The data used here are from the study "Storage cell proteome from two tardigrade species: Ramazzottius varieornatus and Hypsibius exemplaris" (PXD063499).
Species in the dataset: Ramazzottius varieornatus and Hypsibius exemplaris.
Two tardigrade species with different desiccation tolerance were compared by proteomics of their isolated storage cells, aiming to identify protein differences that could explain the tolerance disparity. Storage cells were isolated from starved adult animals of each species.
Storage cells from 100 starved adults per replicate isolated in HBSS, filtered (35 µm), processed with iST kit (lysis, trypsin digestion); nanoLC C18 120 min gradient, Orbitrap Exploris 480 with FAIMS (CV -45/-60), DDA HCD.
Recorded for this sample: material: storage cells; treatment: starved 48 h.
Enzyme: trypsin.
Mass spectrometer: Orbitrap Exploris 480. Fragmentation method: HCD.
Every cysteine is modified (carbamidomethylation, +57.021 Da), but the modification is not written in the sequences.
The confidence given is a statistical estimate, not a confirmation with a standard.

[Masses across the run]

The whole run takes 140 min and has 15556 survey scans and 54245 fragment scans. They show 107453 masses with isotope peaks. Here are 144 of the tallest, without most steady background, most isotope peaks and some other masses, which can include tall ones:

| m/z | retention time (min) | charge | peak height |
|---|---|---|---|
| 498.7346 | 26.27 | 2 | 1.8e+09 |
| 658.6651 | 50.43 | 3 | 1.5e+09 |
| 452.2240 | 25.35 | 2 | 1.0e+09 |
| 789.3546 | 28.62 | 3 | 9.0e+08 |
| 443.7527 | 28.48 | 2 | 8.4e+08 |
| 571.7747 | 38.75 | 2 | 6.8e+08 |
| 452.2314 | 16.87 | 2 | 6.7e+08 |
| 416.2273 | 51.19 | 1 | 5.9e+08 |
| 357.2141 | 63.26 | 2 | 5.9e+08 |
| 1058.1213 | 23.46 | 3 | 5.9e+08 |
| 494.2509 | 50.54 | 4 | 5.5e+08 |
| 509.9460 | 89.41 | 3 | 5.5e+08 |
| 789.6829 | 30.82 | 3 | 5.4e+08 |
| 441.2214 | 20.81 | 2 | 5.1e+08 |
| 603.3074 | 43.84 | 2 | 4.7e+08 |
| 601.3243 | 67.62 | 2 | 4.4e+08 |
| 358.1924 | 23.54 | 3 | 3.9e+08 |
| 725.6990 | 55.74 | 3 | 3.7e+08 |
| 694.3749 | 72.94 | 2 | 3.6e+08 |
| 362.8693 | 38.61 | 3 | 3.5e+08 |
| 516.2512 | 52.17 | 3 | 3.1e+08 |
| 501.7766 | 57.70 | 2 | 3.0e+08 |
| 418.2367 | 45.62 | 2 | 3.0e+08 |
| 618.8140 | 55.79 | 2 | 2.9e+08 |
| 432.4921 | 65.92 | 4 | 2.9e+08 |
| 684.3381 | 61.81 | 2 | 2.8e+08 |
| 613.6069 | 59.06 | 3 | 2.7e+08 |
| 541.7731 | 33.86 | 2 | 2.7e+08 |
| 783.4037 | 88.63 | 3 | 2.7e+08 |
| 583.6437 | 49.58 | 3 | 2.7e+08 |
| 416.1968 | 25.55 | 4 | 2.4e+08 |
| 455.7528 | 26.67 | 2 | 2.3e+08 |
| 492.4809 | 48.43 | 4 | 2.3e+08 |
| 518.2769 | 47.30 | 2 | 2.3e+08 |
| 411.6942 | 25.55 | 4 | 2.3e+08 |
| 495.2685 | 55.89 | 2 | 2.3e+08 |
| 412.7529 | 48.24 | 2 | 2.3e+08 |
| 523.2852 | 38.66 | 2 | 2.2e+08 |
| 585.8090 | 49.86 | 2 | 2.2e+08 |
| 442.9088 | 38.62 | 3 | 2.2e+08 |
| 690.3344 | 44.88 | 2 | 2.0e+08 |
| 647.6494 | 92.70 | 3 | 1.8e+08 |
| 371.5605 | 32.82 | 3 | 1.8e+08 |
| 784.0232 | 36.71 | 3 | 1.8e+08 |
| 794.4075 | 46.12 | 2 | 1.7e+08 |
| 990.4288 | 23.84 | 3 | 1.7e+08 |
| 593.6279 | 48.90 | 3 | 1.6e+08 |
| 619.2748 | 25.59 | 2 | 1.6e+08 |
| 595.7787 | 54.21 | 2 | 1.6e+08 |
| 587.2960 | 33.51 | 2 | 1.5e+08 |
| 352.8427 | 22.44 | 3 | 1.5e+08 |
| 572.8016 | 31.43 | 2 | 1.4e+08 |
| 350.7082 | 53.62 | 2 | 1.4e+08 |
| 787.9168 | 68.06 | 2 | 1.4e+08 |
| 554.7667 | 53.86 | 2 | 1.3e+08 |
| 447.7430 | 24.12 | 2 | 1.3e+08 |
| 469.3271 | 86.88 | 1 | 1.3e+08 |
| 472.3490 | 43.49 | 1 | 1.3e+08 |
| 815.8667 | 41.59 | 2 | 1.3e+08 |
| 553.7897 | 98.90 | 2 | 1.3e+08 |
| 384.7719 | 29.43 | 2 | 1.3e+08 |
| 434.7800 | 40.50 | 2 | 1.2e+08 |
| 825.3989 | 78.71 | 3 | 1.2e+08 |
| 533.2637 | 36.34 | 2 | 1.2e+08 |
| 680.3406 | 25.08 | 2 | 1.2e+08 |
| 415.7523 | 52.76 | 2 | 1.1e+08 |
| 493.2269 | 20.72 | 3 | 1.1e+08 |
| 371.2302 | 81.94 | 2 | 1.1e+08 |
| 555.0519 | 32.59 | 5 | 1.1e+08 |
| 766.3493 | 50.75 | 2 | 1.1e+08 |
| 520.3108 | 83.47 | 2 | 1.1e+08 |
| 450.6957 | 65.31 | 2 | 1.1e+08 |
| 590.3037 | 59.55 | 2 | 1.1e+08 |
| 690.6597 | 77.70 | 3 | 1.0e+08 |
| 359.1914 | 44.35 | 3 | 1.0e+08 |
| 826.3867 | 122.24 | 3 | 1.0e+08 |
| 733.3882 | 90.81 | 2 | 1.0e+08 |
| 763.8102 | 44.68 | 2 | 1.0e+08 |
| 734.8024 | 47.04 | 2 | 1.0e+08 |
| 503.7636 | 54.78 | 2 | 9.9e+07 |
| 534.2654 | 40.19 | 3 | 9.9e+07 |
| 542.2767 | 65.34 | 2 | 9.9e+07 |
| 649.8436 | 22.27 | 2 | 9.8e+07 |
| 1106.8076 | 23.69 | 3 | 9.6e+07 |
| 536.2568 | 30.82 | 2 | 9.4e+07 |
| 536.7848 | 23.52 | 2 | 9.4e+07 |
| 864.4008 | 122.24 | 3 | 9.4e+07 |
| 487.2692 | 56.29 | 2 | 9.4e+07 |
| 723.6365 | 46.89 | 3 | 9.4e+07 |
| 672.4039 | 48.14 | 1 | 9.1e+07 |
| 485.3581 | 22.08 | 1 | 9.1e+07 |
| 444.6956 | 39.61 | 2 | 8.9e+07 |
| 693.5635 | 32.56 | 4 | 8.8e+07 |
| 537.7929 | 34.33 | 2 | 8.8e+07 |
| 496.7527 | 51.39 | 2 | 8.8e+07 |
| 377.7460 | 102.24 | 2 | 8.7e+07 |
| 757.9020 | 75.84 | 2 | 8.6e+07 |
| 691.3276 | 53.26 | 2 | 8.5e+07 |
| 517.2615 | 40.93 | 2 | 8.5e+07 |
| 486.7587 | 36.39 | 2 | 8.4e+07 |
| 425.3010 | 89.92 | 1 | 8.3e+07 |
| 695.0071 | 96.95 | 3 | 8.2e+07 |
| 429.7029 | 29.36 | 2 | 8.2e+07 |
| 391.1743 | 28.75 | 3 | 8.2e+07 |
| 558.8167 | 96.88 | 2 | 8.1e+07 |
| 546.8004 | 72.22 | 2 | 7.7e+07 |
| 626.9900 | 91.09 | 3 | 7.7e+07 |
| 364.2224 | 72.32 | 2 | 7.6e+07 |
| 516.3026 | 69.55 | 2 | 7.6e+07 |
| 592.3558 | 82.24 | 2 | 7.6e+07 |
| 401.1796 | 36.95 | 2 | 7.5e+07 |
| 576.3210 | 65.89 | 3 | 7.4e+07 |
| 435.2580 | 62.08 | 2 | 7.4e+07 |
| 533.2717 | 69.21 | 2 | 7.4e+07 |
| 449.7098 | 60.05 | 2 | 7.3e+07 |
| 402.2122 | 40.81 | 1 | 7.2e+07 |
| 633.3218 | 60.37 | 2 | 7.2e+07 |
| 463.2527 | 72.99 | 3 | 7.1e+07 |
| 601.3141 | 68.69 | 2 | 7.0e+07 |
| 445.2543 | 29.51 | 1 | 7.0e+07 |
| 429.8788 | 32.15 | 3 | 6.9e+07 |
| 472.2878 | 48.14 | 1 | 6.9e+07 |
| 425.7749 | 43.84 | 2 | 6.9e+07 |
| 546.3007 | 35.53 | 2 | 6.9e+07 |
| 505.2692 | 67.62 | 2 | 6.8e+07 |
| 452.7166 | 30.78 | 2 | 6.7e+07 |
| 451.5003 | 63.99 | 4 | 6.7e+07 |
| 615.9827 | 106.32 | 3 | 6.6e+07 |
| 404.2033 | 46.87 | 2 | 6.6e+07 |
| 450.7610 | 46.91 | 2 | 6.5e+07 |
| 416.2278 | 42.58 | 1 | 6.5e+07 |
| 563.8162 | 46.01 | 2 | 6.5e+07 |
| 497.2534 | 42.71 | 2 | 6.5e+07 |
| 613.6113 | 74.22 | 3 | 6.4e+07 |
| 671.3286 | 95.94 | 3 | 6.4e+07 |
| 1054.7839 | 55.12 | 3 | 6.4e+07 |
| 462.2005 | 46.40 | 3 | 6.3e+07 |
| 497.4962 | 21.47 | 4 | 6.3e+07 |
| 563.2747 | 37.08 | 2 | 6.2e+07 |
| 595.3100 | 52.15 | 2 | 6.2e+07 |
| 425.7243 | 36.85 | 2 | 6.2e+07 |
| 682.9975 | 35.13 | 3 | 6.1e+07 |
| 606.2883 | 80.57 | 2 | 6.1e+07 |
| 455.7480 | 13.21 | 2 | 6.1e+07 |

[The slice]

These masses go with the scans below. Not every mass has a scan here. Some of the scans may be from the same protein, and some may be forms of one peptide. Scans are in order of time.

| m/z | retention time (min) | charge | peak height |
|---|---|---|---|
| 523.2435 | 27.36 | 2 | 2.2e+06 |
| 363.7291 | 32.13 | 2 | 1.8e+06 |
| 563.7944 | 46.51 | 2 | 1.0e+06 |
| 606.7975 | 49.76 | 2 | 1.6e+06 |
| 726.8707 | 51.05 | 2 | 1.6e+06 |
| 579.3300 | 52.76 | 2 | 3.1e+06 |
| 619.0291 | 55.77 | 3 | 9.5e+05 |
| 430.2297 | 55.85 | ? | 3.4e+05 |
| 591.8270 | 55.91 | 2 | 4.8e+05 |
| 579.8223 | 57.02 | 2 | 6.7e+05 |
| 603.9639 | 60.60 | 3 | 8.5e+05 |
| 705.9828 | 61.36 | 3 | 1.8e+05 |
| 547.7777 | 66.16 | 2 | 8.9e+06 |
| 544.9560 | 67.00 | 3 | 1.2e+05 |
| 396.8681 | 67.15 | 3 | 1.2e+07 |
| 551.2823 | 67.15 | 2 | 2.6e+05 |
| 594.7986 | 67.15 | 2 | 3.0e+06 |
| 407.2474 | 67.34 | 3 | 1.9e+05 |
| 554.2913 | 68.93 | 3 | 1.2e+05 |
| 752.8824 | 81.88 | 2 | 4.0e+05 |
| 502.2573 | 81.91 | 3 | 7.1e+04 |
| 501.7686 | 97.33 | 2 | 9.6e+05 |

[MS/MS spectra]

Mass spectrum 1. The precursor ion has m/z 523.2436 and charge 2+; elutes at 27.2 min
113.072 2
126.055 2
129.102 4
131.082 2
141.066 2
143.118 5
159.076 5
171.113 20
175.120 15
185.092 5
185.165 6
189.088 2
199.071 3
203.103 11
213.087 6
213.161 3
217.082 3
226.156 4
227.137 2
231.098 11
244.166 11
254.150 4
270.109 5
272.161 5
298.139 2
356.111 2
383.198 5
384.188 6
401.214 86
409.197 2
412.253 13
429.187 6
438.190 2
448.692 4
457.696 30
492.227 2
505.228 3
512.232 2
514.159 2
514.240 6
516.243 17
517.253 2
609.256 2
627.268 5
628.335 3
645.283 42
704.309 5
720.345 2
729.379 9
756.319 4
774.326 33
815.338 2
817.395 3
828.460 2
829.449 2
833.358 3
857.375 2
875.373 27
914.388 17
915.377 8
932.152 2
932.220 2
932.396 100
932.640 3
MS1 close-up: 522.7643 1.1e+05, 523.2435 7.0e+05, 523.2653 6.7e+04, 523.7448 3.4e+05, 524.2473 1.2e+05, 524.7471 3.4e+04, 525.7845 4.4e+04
Matched peaks: 175.12: y1; 401.21: y3; 516.24: y4; 774.33: y6; 875.37: y7; 438.19: y7(2+); 932.40: y8; 171.11: b2; 272.16: b3; 384.19: y3-NH3; 756.32: y6-H2O; 429.19: y7-H2O(2+); 914.39: y8-H2O; 915.38: y8-NH3; 457.70: y8-H2O(2+); 254.15: b3-H2O; 512.23: b5-H2O; 627.27: b6-H2O; 143.12: a2; 244.17: a3; 514.24: precursor-H2O(2+); 131.08: int(GT-CO); 141.07: int(GT-H2O); 159.08: int(GT); 185.09: int(DP-CO); 203.10: int(TE-CO); 213.09: int(DP); 231.10: int(TE)
Candidate: IGTEEDPER
Chance of being right: 0.99
Protein: L-lactate dehydrogenase (RvY_10496-1, A0A1D1VKQ3)

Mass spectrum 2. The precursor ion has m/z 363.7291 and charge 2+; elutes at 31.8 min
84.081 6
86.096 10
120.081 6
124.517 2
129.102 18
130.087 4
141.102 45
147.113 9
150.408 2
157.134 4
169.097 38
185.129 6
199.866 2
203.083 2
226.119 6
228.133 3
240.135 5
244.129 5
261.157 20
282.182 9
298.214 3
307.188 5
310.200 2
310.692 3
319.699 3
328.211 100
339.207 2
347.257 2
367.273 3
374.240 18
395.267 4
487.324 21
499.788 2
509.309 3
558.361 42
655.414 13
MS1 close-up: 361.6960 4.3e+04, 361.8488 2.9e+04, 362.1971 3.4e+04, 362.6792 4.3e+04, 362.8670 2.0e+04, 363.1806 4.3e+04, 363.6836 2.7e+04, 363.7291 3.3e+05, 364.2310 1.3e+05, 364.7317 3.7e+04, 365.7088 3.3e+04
Matched peaks: 147.11: y1; 261.16: y2; 374.24: y3; 487.32: y4; 558.36: y5; 655.41: y6; 328.21: y6(2+); 169.10: b2; 240.14: b3; 129.10: y1-H2O; 130.09: y1-NH3; 244.13: y2-NH3; 319.70: y6-NH3(2+); 141.10: a2; 157.13: int(AI-CO); 185.13: int(AI); 228.13: int(LN); 282.18: int(PAI); 298.21: int(AIL); 395.27: int(PAIL); 509.31: int(PAILN); 84.08: Imm-K-NH3; 86.10: Imm-L/I
Candidate: APAILNK
Chance of being right: 0.98
Protein: MATH domain-containing protein (RvY_07312-1, A0A1D1V1N6)

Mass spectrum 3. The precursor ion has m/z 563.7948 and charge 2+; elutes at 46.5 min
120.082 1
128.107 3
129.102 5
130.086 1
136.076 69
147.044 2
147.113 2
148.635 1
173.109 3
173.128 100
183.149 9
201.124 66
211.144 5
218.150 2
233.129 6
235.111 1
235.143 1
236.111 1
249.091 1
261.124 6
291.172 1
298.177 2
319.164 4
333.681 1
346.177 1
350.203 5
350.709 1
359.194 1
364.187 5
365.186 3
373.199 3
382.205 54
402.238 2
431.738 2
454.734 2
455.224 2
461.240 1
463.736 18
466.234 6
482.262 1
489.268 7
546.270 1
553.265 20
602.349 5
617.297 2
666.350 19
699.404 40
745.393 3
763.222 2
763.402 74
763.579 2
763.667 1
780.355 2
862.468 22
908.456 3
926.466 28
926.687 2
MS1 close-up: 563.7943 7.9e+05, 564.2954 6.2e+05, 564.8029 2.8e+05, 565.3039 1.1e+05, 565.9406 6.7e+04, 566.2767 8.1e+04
Matched peaks: 147.11: y1; 218.15: y2; 365.19: y3; 466.23: y4; 553.27: y5; 666.35: y6; 333.68: y6(2+); 763.40: y7; 382.21: y7(2+); 926.47: y8; 463.74: y8(2+); 201.12: b2; 364.19: b3; 461.24: b4; 129.10: y1-H2O; 130.09: y1-NH3; 402.24: y4-CH4SO; 489.27: y5-CH4SO; 602.35: y6-CH4SO; 699.40: y7-CH4SO; 745.39: y7-H2O; 350.20: y7-CH4SO(2+); 373.20: y7-H2O(2+); 862.47: y8-CH4SO; 908.46: y8-H2O; 431.74: y8-CH4SO(2+); 454.73: y8-H2O(2+); 455.22: y8-NH3(2+); 346.18: b3-H2O; 173.13: a2; 183.15: int(PL-CO); 211.14: int(PL); 233.13: int(YP-CO); 249.09: int(TM(ox)); 261.12: int(YP); 298.18: int(PLS); 617.30: int(PLSTM(ox)A); 136.08: Imm-Y
Candidate: TVYPLSTM(ox)AK
Chance of being right: 0.99
Protein: L-lactate dehydrogenase (RvY_10496-1, A0A1D1VKQ3)

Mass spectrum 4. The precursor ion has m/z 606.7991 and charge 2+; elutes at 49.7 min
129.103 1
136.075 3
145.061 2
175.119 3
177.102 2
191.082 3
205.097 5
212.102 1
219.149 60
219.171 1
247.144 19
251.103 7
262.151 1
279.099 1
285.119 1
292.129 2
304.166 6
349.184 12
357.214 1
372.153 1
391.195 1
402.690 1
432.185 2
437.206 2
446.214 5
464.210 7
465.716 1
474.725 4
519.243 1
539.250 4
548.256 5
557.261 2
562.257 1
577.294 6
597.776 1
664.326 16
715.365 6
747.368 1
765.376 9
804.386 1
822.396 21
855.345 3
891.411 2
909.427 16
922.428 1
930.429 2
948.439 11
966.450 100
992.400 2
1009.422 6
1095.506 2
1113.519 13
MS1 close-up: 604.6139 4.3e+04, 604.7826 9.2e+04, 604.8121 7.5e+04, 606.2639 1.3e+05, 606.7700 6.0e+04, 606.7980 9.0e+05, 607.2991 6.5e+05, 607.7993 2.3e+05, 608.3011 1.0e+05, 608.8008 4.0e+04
Matched peaks: 175.12: y1; 262.15: y2; 349.18: y3; 464.21: y4; 577.29: y5; 664.33: y6; 765.38: y7; 822.40: y8; 909.43: y9; 966.45: y10; 1113.52: y11; 557.26: y11(2+); 247.14: b2; 304.17: b3; 391.20: b4; 747.37: y7-H2O; 804.39: y8-H2O; 891.41: y9-H2O; 446.21: y9-H2O(2+); 948.44: y10-H2O; 474.73: y10-H2O(2+); 1095.51: y11-H2O; 548.26: y11-H2O(2+); 219.15: a2; 145.06: int(GS); 177.10: int(FG-CO); 205.10: int(FG); 292.13: int(FGS)
Candidate: VFGSGTSLDSSR
Chance of being right: 0.99
Protein: L-lactate dehydrogenase (RvY_10496-1, A0A1D1VKQ3)

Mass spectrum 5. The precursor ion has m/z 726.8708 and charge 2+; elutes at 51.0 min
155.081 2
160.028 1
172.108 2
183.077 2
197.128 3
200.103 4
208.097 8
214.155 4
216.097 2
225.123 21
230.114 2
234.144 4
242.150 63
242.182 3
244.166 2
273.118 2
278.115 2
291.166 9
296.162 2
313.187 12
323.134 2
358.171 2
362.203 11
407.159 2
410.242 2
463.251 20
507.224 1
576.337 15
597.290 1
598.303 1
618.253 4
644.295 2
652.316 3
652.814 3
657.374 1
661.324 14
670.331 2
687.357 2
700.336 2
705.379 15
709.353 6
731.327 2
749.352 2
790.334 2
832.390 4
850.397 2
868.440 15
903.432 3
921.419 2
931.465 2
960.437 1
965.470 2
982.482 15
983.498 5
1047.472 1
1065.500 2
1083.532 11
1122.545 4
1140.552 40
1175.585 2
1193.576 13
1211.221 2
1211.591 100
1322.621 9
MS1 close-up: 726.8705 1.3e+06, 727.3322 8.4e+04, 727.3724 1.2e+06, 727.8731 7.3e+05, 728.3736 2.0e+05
Matched peaks: 234.14: y2; 291.17: y3; 362.20: y4; 463.25: y5; 576.34: y6; 705.38: y7; 868.44: y8; 982.48: y9; 1083.53: y10; 1140.55: y11; 1211.59: y12; 670.33: y13(2+); 242.15: b2; 313.19: b3; 1122.55: y11-H2O; 1193.58: y12-H2O; 597.29: y12-H2O(2+); 1322.62: y13-NH3; 661.32: y13-H2O(2+); 225.12: b2-NH3; 296.16: b3-NH3; 214.16: a2; 172.11: int(QA-CO); 200.10: int(QA); 216.10: int(TN); 230.11: int(AGT); 273.12: int(GTN); 278.12: int(NY); 358.17: int(QAGT); 407.16: int(NYE)
Candidate: LQAGTNYELTAGSK
Chance of being right: 0.99
Protein: L-lactate dehydrogenase (RvY_10496-1, A0A1D1VKQ3)

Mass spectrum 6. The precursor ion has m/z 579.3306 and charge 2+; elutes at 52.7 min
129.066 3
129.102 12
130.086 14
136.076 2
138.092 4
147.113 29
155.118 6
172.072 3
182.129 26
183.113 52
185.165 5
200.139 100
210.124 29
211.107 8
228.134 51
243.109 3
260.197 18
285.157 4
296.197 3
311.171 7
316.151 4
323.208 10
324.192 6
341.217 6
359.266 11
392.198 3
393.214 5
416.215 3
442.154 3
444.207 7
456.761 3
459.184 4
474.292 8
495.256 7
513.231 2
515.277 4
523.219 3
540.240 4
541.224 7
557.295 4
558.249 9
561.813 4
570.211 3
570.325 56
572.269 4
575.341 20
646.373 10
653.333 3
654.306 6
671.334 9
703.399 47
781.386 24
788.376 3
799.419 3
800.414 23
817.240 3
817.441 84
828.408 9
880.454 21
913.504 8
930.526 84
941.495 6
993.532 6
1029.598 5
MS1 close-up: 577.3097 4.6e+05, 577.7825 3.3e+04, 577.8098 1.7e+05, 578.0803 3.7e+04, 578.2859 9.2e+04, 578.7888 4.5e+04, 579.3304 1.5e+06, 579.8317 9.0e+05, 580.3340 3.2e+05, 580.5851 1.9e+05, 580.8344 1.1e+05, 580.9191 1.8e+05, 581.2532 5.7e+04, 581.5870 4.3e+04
Matched peaks: 147.11: y1; 260.20: y2; 359.27: y3; 474.29: y4; 575.34: y5; 646.37: y6; 703.40: y7; 817.44: y8; 930.53: y9; 1029.60: y10; 228.13: b2; 341.22: b3; 129.10: y1-H2O; 130.09: y1-NH3; 800.41: y8-NH3; 913.50: y9-NH3; 456.76: y9-H2O(2+); 210.12: b2-H2O; 211.11: b2-NH3; 323.21: b3-H2O; 324.19: b3-NH3; 495.26: b5-NH3; 781.39: b8-H2O; 880.45: b9-H2O; 993.53: b10-H2O; 200.14: a2; 570.33: precursor-H2O(2+); 129.07: int(GA); 172.07: int(NG); 243.11: int(NGA); 285.16: int(ING); 316.15: int(TDV)
Candidate: QVINGATDVIK
Chance of being right: 0.99
Protein: L-lactate dehydrogenase (RvY_10496-1, A0A1D1VKQ3)

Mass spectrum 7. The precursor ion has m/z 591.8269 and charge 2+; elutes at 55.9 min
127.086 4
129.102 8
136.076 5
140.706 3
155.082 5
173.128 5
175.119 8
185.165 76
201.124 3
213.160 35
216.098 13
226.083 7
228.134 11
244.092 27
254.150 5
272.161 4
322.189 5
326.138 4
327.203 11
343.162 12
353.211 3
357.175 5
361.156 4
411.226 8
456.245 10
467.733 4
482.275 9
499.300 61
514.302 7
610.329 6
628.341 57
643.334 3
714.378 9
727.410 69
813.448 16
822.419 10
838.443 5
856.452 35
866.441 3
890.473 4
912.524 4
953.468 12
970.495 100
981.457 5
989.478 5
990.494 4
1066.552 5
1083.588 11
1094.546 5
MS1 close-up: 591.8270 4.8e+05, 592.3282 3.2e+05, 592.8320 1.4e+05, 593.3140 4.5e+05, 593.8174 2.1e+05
Matched peaks: 175.12: y1; 499.30: y4; 628.34: y5; 727.41: y6; 856.45: y7; 970.50: y8; 1083.59: y9; 213.16: b2; 327.20: b3; 456.25: b4; 482.28: y4-NH3; 610.33: y5-H2O; 838.44: y7-H2O; 953.47: y8-NH3; 1066.55: y9-NH3; 185.17: a2; 216.10: int(NE-CO); 226.08: int(NE-H2O); 228.13: int(LN); 244.09: int(NE); 343.16: int(NEV); 357.18: int(LNE)
Candidate: VLNEVEPNLR
Chance of being right: 0.99
Protein: Tubulin-specific chaperone A (RvY_01177-1, A0A1D1UJC4)

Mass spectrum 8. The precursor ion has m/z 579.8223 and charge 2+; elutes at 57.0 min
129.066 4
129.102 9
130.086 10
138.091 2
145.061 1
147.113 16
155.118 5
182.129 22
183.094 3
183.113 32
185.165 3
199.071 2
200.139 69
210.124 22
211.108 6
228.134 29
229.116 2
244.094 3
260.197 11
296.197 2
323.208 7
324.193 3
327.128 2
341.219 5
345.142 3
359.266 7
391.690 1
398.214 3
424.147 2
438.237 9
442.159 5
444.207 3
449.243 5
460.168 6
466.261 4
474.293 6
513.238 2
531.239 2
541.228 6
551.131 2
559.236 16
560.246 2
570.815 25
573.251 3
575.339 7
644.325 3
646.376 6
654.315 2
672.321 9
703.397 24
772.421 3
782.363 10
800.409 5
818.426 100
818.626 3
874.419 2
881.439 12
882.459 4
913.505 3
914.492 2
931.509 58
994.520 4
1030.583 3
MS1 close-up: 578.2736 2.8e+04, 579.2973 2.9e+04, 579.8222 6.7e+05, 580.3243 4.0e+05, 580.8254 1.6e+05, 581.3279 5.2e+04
Against scan 6, the neutral mass is about 0.98 Da heavier. Shared peaks include scan 6's b3, y1, y2, y3, y4, y5, y6 and y7. Shifted by that mass: scan 6's y8 to 818.43, y9 to 931.51, y10 to 1030.58.
Matched peaks: 147.11: y1; 260.20: y2; 359.27: y3; 474.29: y4; 575.34: y5; 646.38: y6; 703.40: y7; 818.43: y8; 931.51: y9; 466.26: y9(2+); 1030.58: y10; 228.13: b2; 341.22: b3; 129.10: y1-H2O; 130.09: y1-NH3; 800.41: y8-H2O; 913.51: y9-H2O; 914.49: y9-NH3; 210.12: b2-H2O; 211.11: b2-NH3; 323.21: b3-H2O; 324.19: b3-NH3; 438.24: b4-H2O; 782.36: b8-H2O; 881.44: b9-H2O; 994.52: b10-H2O; 200.14: a2; 570.82: precursor-H2O(2+); 129.07: int(GA); 229.12: int(IN(deam)); 244.09: int(N(deam)GA); 345.14: int(N(deam)GAT)
Candidate: QVIN(deam)GATDVIK
Chance of being right: 0.99
Protein: L-lactate dehydrogenase (RvY_10496-1, A0A1D1VKQ3)

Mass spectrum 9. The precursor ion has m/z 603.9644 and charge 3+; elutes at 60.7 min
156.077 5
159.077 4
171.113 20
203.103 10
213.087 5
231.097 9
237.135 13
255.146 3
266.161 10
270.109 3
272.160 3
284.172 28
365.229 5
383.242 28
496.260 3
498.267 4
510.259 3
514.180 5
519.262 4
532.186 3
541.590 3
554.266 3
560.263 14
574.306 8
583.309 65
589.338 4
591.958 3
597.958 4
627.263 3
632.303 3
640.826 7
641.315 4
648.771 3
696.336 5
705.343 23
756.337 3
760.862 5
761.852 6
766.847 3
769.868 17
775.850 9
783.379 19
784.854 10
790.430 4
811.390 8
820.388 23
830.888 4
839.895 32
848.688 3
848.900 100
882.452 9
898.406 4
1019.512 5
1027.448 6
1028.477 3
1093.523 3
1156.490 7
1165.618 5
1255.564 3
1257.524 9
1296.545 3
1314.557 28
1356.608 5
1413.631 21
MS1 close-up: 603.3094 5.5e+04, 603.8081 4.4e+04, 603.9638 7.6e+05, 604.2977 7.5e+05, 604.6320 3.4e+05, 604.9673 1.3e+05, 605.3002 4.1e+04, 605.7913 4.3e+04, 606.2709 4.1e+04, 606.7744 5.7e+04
Against scan 1, the neutral mass is about 764.40 Da heavier. The peaks in common include that scan's b2 and b3. Moved by the same mass, divided by the ion's charge: that scan's y3 to 1165.62 (y9 here), y7(2+) to 820.39 (y13(2+) here).
Matched peaks: 284.17: y2; 383.24: y3; 498.27: y4; 1165.62: y9; 583.31: y9(2+); 640.83: y10(2+); 705.34: y11(2+); 769.87: y12(2+); 820.39: y13(2+); 848.90: y14(2+); 171.11: b2; 272.16: b3; 266.16: y2-H2O; 365.23: y3-H2O; 574.31: y9-H2O(2+); 632.30: y10-NH3(2+); 696.34: y11-H2O(2+); 760.86: y12-H2O(2+); 811.39: y13-H2O(2+); 839.90: y14-H2O(2+); 627.26: b6-H2O; 597.96: precursor-H2O(3+); 159.08: int(GT); 203.10: int(TE-CO); 213.09: int(DP); 231.10: int(TE); 237.14: int(VH); 783.38: int(PERWVD)
Candidate: IGTEEDPERWVDVHK
Chance of being right: 0.99
Protein: L-lactate dehydrogenase (RvY_10496-1, A0A1D1VKQ3)

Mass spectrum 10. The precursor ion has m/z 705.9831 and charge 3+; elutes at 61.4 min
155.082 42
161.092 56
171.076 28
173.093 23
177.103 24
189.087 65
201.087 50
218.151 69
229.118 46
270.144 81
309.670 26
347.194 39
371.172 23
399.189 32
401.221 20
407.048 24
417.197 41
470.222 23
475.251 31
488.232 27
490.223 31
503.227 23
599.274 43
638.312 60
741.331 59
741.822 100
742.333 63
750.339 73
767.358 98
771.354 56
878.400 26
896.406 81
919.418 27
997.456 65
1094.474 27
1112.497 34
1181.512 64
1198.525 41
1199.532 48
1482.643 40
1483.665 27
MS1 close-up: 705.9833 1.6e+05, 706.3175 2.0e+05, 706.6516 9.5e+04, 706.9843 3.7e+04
Matched peaks: 218.15: y2; 347.19: y3; 475.25: y4; 638.31: y5; 767.36: y6; 896.41: y7; 997.46: y8; 1198.53: y10; 750.34: y13(2+); 189.09: b2; 417.20: b4; 488.23: b5; 771.35: b8; 878.40: y7-H2O; 490.22: y8-H2O(2+); 1094.47: y9-NH3; 1482.64: y13-NH3; 741.33: y13-H2O(2+); 741.82: y13-NH3(2+); 171.08: b2-H2O; 270.14: b3-H2O; 399.19: b4-H2O; 470.22: b5-H2O; 599.27: b6-H2O; 161.09: a2; 155.08: int(PG); 173.09: int(EA-CO); 201.09: int(EA); 229.12: int(VE); 503.23: int(PGFSN); 1199.53: y10 isotope
Candidate: TSVEAEPGFSNTEEYQEAK
Chance of being right: 0.99
Protein: Tubulin-specific chaperone A (RvY_01177-1, A0A1D1UJC4)

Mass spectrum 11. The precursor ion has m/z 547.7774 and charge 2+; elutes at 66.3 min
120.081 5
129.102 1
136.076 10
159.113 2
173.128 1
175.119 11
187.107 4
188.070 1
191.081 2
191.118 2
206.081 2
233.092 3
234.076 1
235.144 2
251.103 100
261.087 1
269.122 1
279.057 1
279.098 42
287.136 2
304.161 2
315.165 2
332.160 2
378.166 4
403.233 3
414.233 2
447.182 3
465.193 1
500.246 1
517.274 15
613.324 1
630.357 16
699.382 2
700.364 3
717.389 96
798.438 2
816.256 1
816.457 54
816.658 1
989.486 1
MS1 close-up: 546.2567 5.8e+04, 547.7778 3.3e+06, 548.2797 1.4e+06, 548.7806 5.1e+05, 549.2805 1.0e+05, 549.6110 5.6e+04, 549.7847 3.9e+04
Matched peaks: 175.12: y1; 304.16: y2; 403.23: y3; 517.27: y4; 630.36: y5; 717.39: y6; 816.46: y7; 279.10: b2; 378.17: b3; 465.19: b4; 287.14: y2-NH3; 500.25: y4-NH3; 699.38: y6-H2O; 700.36: y6-NH3; 261.09: b2-H2O; 251.10: a2; 159.11: int(VS-CO); 187.11: int(VS); 315.17: int(SLN); 414.23: int(VSLN); 136.08: Imm-Y
Candidate: DYVSLNVER
Chance of being right: 0.99
Protein: MATH domain-containing protein (RvY_07312-1, A0A1D1V1N6)

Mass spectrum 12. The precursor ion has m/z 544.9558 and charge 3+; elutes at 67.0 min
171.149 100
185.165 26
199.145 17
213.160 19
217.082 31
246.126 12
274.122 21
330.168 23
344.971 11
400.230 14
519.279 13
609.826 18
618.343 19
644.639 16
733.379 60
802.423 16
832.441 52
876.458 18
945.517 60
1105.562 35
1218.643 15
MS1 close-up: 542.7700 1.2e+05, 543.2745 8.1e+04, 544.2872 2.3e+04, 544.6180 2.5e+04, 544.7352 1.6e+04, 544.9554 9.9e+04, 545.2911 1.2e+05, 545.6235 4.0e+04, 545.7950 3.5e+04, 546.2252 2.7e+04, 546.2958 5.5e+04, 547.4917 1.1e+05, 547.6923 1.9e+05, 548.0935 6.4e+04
Matched peaks: 519.28: y4; 618.34: y5; 733.38: y6; 832.44: y7; 945.52: y8; 1105.56: y9; 1218.64: y10; 609.83: y10(2+); 199.15: b2; 171.15: a2; 185.17: int(LV-CO); 213.16: int(LV); 217.08: int(SE); 246.13: int(LC-CO); 274.12: int(LC); 330.17: int(SEL)
Candidate: VVSELCLVDVDEKK
Chance of being right: 0.99
Protein: L-lactate dehydrogenase (RvY_10496-1, A0A1D1VKQ3)

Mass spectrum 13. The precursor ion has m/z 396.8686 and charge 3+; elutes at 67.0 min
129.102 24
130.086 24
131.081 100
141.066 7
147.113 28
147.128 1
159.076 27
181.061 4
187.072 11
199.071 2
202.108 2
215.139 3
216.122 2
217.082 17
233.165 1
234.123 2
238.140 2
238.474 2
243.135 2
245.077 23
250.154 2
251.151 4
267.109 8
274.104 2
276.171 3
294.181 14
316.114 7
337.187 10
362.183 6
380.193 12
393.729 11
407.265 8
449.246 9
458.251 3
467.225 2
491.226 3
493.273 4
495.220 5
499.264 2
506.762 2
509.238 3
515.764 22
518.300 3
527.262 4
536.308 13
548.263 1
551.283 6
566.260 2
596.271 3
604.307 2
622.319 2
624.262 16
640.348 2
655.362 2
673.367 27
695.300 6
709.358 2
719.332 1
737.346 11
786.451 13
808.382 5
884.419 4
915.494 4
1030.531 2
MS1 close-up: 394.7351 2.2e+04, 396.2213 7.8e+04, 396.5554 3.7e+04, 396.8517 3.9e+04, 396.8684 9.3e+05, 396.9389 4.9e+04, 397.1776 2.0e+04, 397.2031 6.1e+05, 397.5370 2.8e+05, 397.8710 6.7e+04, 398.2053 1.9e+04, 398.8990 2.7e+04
Matched peaks: 147.11: y1; 294.18: y2; 407.27: y3; 536.31: y4; 673.37: y5; 337.19: y5(2+); 786.45: y6; 393.73: y6(2+); 915.49: y7; 458.25: y7(2+); 515.76: y8(2+); 551.28: y9(2+); 159.08: b2; 274.10: b3; 129.10: y1-H2O; 130.09: y1-NH3; 276.17: y2-H2O; 518.30: y4-H2O; 655.36: y5-H2O; 449.25: y7-H2O(2+); 506.76: y8-H2O(2+); 141.07: b2-H2O; 131.08: a2; 187.07: int(AD); 215.14: int(EL-CO); 217.08: int(DE-CO); 243.14: int(EL); 245.08: int(DE); 251.15: int(LH); 267.11: int(HE); 316.11: int(ADE); 362.18: int(ELH-H2O); 380.19: int(ELH); 493.27: int(LHEL); 495.22: int(DELH); 509.24: int(ELHE); 527.26: int(HELF)
Candidate: SADELHELFK
Chance of being right: 0.99
Protein: L-lactate dehydrogenase (RvY_10496-1, A0A1D1VKQ3)

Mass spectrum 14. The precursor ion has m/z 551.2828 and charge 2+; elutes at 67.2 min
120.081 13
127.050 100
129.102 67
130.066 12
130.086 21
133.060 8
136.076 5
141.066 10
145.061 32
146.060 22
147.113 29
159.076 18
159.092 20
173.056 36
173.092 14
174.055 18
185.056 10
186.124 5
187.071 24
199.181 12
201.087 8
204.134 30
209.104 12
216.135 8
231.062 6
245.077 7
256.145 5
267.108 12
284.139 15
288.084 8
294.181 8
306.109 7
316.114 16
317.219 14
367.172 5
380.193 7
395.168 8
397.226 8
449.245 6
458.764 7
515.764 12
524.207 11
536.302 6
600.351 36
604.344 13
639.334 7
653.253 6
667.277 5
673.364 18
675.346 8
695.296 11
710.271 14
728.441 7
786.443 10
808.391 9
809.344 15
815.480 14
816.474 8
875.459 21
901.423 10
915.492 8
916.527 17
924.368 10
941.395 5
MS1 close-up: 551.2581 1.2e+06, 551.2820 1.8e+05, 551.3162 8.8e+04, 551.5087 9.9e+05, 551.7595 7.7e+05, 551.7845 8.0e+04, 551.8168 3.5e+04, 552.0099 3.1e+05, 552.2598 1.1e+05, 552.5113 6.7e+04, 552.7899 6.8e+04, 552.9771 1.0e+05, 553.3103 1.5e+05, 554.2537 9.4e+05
Relative to scan 13, this peptide measures about 87.03 Da lighter. The two peak together, so the shorter may have broken off the longer in the ion source. Shared peaks include scan 13's y1, y2, y4, y5, y6, y7 and y8(2+). Moved by the same mass: that scan's b3 to 187.07 (b2 here).
Matched peaks: 147.11: y1; 294.18: y2; 536.30: y4; 673.36: y5; 786.44: y6; 915.49: y7; 515.76: y8(2+); 187.07: b2; 316.11: b3; 695.30: b6; 808.39: b7; 129.10: y1-H2O; 130.09: y1-NH3; 449.25: y7-H2O(2+); 159.08: a2; 380.19: int(ELH); 120.08: Imm-F
Candidate: ADELHELFK
Chance of being right: 0.99
Protein: L-lactate dehydrogenase (RvY_10496-1, A0A1D1VKQ3)

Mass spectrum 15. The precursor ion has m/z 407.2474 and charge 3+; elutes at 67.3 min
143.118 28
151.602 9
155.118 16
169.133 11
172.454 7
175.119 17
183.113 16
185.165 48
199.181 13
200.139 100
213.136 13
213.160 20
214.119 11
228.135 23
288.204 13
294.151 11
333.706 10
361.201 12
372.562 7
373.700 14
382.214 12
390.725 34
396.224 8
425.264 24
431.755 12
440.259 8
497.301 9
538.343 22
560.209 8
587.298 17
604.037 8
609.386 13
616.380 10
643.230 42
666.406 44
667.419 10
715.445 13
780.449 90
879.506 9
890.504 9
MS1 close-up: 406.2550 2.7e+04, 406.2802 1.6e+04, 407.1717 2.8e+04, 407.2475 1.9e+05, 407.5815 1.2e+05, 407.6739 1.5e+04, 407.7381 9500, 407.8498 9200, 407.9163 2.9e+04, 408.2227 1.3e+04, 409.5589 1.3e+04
Matched peaks: 175.12: y1; 288.20: y2; 425.26: y3; 213.14: y3(2+); 538.34: y4; 609.39: y5; 666.41: y6; 333.71: y6(2+); 780.45: y7; 390.73: y7(2+); 879.51: y8; 440.26: y8(2+); 228.14: b2; 382.21: y7-NH3(2+); 431.76: y8-NH3(2+); 200.14: a2; 185.17: int(LV-CO); 213.16: int(LV); 214.12: int(VN)
Candidate: NLLVNGALHIR
Chance of being right: 0.99
Protein: MATH domain-containing protein (RvY_07312-1, A0A1D1V1N6)

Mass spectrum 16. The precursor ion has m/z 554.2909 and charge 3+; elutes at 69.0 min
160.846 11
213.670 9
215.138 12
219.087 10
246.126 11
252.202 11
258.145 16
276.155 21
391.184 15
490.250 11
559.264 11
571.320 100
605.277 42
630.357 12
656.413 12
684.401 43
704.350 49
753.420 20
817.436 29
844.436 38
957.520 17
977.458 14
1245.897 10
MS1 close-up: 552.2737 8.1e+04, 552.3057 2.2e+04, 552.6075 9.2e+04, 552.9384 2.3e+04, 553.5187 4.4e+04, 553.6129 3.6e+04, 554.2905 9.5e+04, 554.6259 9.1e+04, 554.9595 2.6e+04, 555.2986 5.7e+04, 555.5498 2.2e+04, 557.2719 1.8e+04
Matched peaks: 276.16: y2; 391.18: y3; 490.25: y4; 605.28: y5; 704.35: y6; 817.44: y7; 977.46: y8; 571.32: b5; 684.40: b6; 844.44: b7; 957.52: b8; 258.15: y2-H2O; 656.41: a6
Candidate: RVVSELCLVDVDEK
Chance of being right: 0.99
Protein: L-lactate dehydrogenase (RvY_10496-1, A0A1D1VKQ3)

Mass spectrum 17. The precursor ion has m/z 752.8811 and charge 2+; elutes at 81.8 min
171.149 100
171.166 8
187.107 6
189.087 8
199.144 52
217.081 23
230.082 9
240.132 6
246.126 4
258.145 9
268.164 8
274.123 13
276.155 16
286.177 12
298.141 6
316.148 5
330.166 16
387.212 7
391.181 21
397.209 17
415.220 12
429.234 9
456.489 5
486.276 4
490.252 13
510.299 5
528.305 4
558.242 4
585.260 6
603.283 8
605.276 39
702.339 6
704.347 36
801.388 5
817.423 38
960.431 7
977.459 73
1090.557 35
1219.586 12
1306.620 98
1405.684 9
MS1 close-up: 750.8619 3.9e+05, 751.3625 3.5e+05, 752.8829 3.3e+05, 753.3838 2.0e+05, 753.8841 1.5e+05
Compared with scan 12, this peptide measures about 128.10 Da lighter. The peaks in common include scan 12's b2. Moved by the same mass: scan 12's y4 to 391.18 (y3 here), y5 to 490.25 (y4 here), y6 to 605.28 (y5 here), y7 to 704.35 (y6 here), y8 to 817.42 (y7 here).
Matched peaks: 276.16: y2; 391.18: y3; 490.25: y4; 605.28: y5; 704.35: y6; 817.42: y7; 977.46: y8; 1090.56: y9; 1219.59: y10; 1306.62: y11; 1405.68: y12; 199.14: b2; 286.18: b3; 415.22: b4; 528.31: b5; 258.15: y2-H2O; 960.43: y8-NH3; 268.16: b3-H2O; 397.21: b4-H2O; 510.30: b5-H2O; 171.15: a2; 187.11: int(VS); 189.09: int(SE-CO); 217.08: int(SE); 246.13: int(LC-CO); 274.12: int(LC); 298.14: int(VSE-H2O); 316.15: int(VSE); 330.17: int(SEL); 429.23: int(VSEL); 486.28: int(LCLV)
Candidate: VVSELCLVDVDEK
Chance of being right: 0.99
Protein: L-lactate dehydrogenase (RvY_10496-1, A0A1D1VKQ3)

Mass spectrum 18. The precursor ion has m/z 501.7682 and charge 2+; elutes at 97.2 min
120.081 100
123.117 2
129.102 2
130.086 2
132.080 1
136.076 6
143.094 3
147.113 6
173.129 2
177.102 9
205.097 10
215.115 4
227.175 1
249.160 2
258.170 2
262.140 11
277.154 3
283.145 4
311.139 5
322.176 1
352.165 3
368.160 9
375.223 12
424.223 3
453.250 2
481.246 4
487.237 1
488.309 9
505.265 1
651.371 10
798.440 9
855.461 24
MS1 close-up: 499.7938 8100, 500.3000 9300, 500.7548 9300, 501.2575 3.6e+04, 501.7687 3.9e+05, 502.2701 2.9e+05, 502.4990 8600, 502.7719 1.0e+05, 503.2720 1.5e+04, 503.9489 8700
Matched peaks: 147.11: y1; 262.14: y2; 375.22: y3; 488.31: y4; 651.37: y5; 798.44: y6; 855.46: y7; 205.10: b2; 352.17: b3; 129.10: y1-H2O; 130.09: y1-NH3; 177.10: a2; 227.18: int(IL); 249.16: int(YI-CO); 277.15: int(YI); 283.15: int(FY-CO); 311.14: int(FY); 368.16: int(GFY); 424.22: int(FYI); 481.25: int(GFYI); 505.27: int(YILD); 120.08: Imm-F; 136.08: Imm-Y
Candidate: FGFYILDK
Chance of being right: 0.99
Protein: MATH domain-containing protein (RvY_07312-1, A0A1D1V1N6)

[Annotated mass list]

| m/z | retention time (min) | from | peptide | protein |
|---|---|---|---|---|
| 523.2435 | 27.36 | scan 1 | IGTEEDPER | L-lactate dehydrogenase (A0A1D1VKQ3) |
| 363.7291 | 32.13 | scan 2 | APAILNK | MATH domain-containing protein (A0A1D1V1N6) |
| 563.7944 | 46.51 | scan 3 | TVYPLSTM(ox)AK | L-lactate dehydrogenase (A0A1D1VKQ3) |
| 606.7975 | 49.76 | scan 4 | VFGSGTSLDSSR | L-lactate dehydrogenase (A0A1D1VKQ3) |
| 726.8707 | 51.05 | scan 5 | LQAGTNYELTAGSK | L-lactate dehydrogenase (A0A1D1VKQ3) |
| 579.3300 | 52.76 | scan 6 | QVINGATDVIK | L-lactate dehydrogenase (A0A1D1VKQ3) |
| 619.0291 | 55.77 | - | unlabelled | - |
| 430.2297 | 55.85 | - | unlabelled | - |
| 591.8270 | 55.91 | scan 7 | VLNEVEPNLR | Tubulin-specific chaperone A (A0A1D1UJC4) |
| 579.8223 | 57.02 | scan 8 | QVIN(deam)GATDVIK | L-lactate dehydrogenase (A0A1D1VKQ3) |
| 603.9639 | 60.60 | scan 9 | IGTEEDPERWVDVHK | L-lactate dehydrogenase (A0A1D1VKQ3) |
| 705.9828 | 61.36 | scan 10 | TSVEAEPGFSNTEEYQEAK | Tubulin-specific chaperone A (A0A1D1UJC4) |
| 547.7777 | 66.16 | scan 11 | DYVSLNVER | MATH domain-containing protein (A0A1D1V1N6) |
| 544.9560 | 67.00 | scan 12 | VVSELCLVDVDEKK | L-lactate dehydrogenase (A0A1D1VKQ3) |
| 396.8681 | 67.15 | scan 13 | SADELHELFK | L-lactate dehydrogenase (A0A1D1VKQ3) |
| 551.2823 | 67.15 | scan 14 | ADELHELFK | L-lactate dehydrogenase (A0A1D1VKQ3) |
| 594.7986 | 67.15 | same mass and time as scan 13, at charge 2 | SADELHELFK | L-lactate dehydrogenase (A0A1D1VKQ3) |
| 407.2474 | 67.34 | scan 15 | NLLVNGALHIR | MATH domain-containing protein (A0A1D1V1N6) |
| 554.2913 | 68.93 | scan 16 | RVVSELCLVDVDEK | L-lactate dehydrogenase (A0A1D1VKQ3) |
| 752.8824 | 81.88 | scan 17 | VVSELCLVDVDEK | L-lactate dehydrogenase (A0A1D1VKQ3) |
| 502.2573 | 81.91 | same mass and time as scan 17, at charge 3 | VVSELCLVDVDEK | L-lactate dehydrogenase (A0A1D1VKQ3) |
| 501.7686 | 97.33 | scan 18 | FGFYILDK | MATH domain-containing protein (A0A1D1V1N6) |

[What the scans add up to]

- Scans 1, 3, 4, 5, 6, 8, 9, 12, 13, 14, 16 and 17: 11 peptides of L-lactate dehydrogenase (RvY_10496-1, A0A1D1VKQ3). These scans cover residues 45-59, 79-92, 160-171, 220-245, 271-280 and 321-330 of its 334 residues.
- Scans 2, 11, 15 and 18: 4 peptides of MATH domain-containing protein (RvY_07312-1, A0A1D1V1N6). These scans cover residues 75-81, 145-153, 165-172 and 225-235 of its 252 residues.
- Scans 7 and 10: 2 peptides of Tubulin-specific chaperone A (RvY_01177-1, A0A1D1UJC4). These scans cover residues 80-98 and 100-109 of its 109 residues.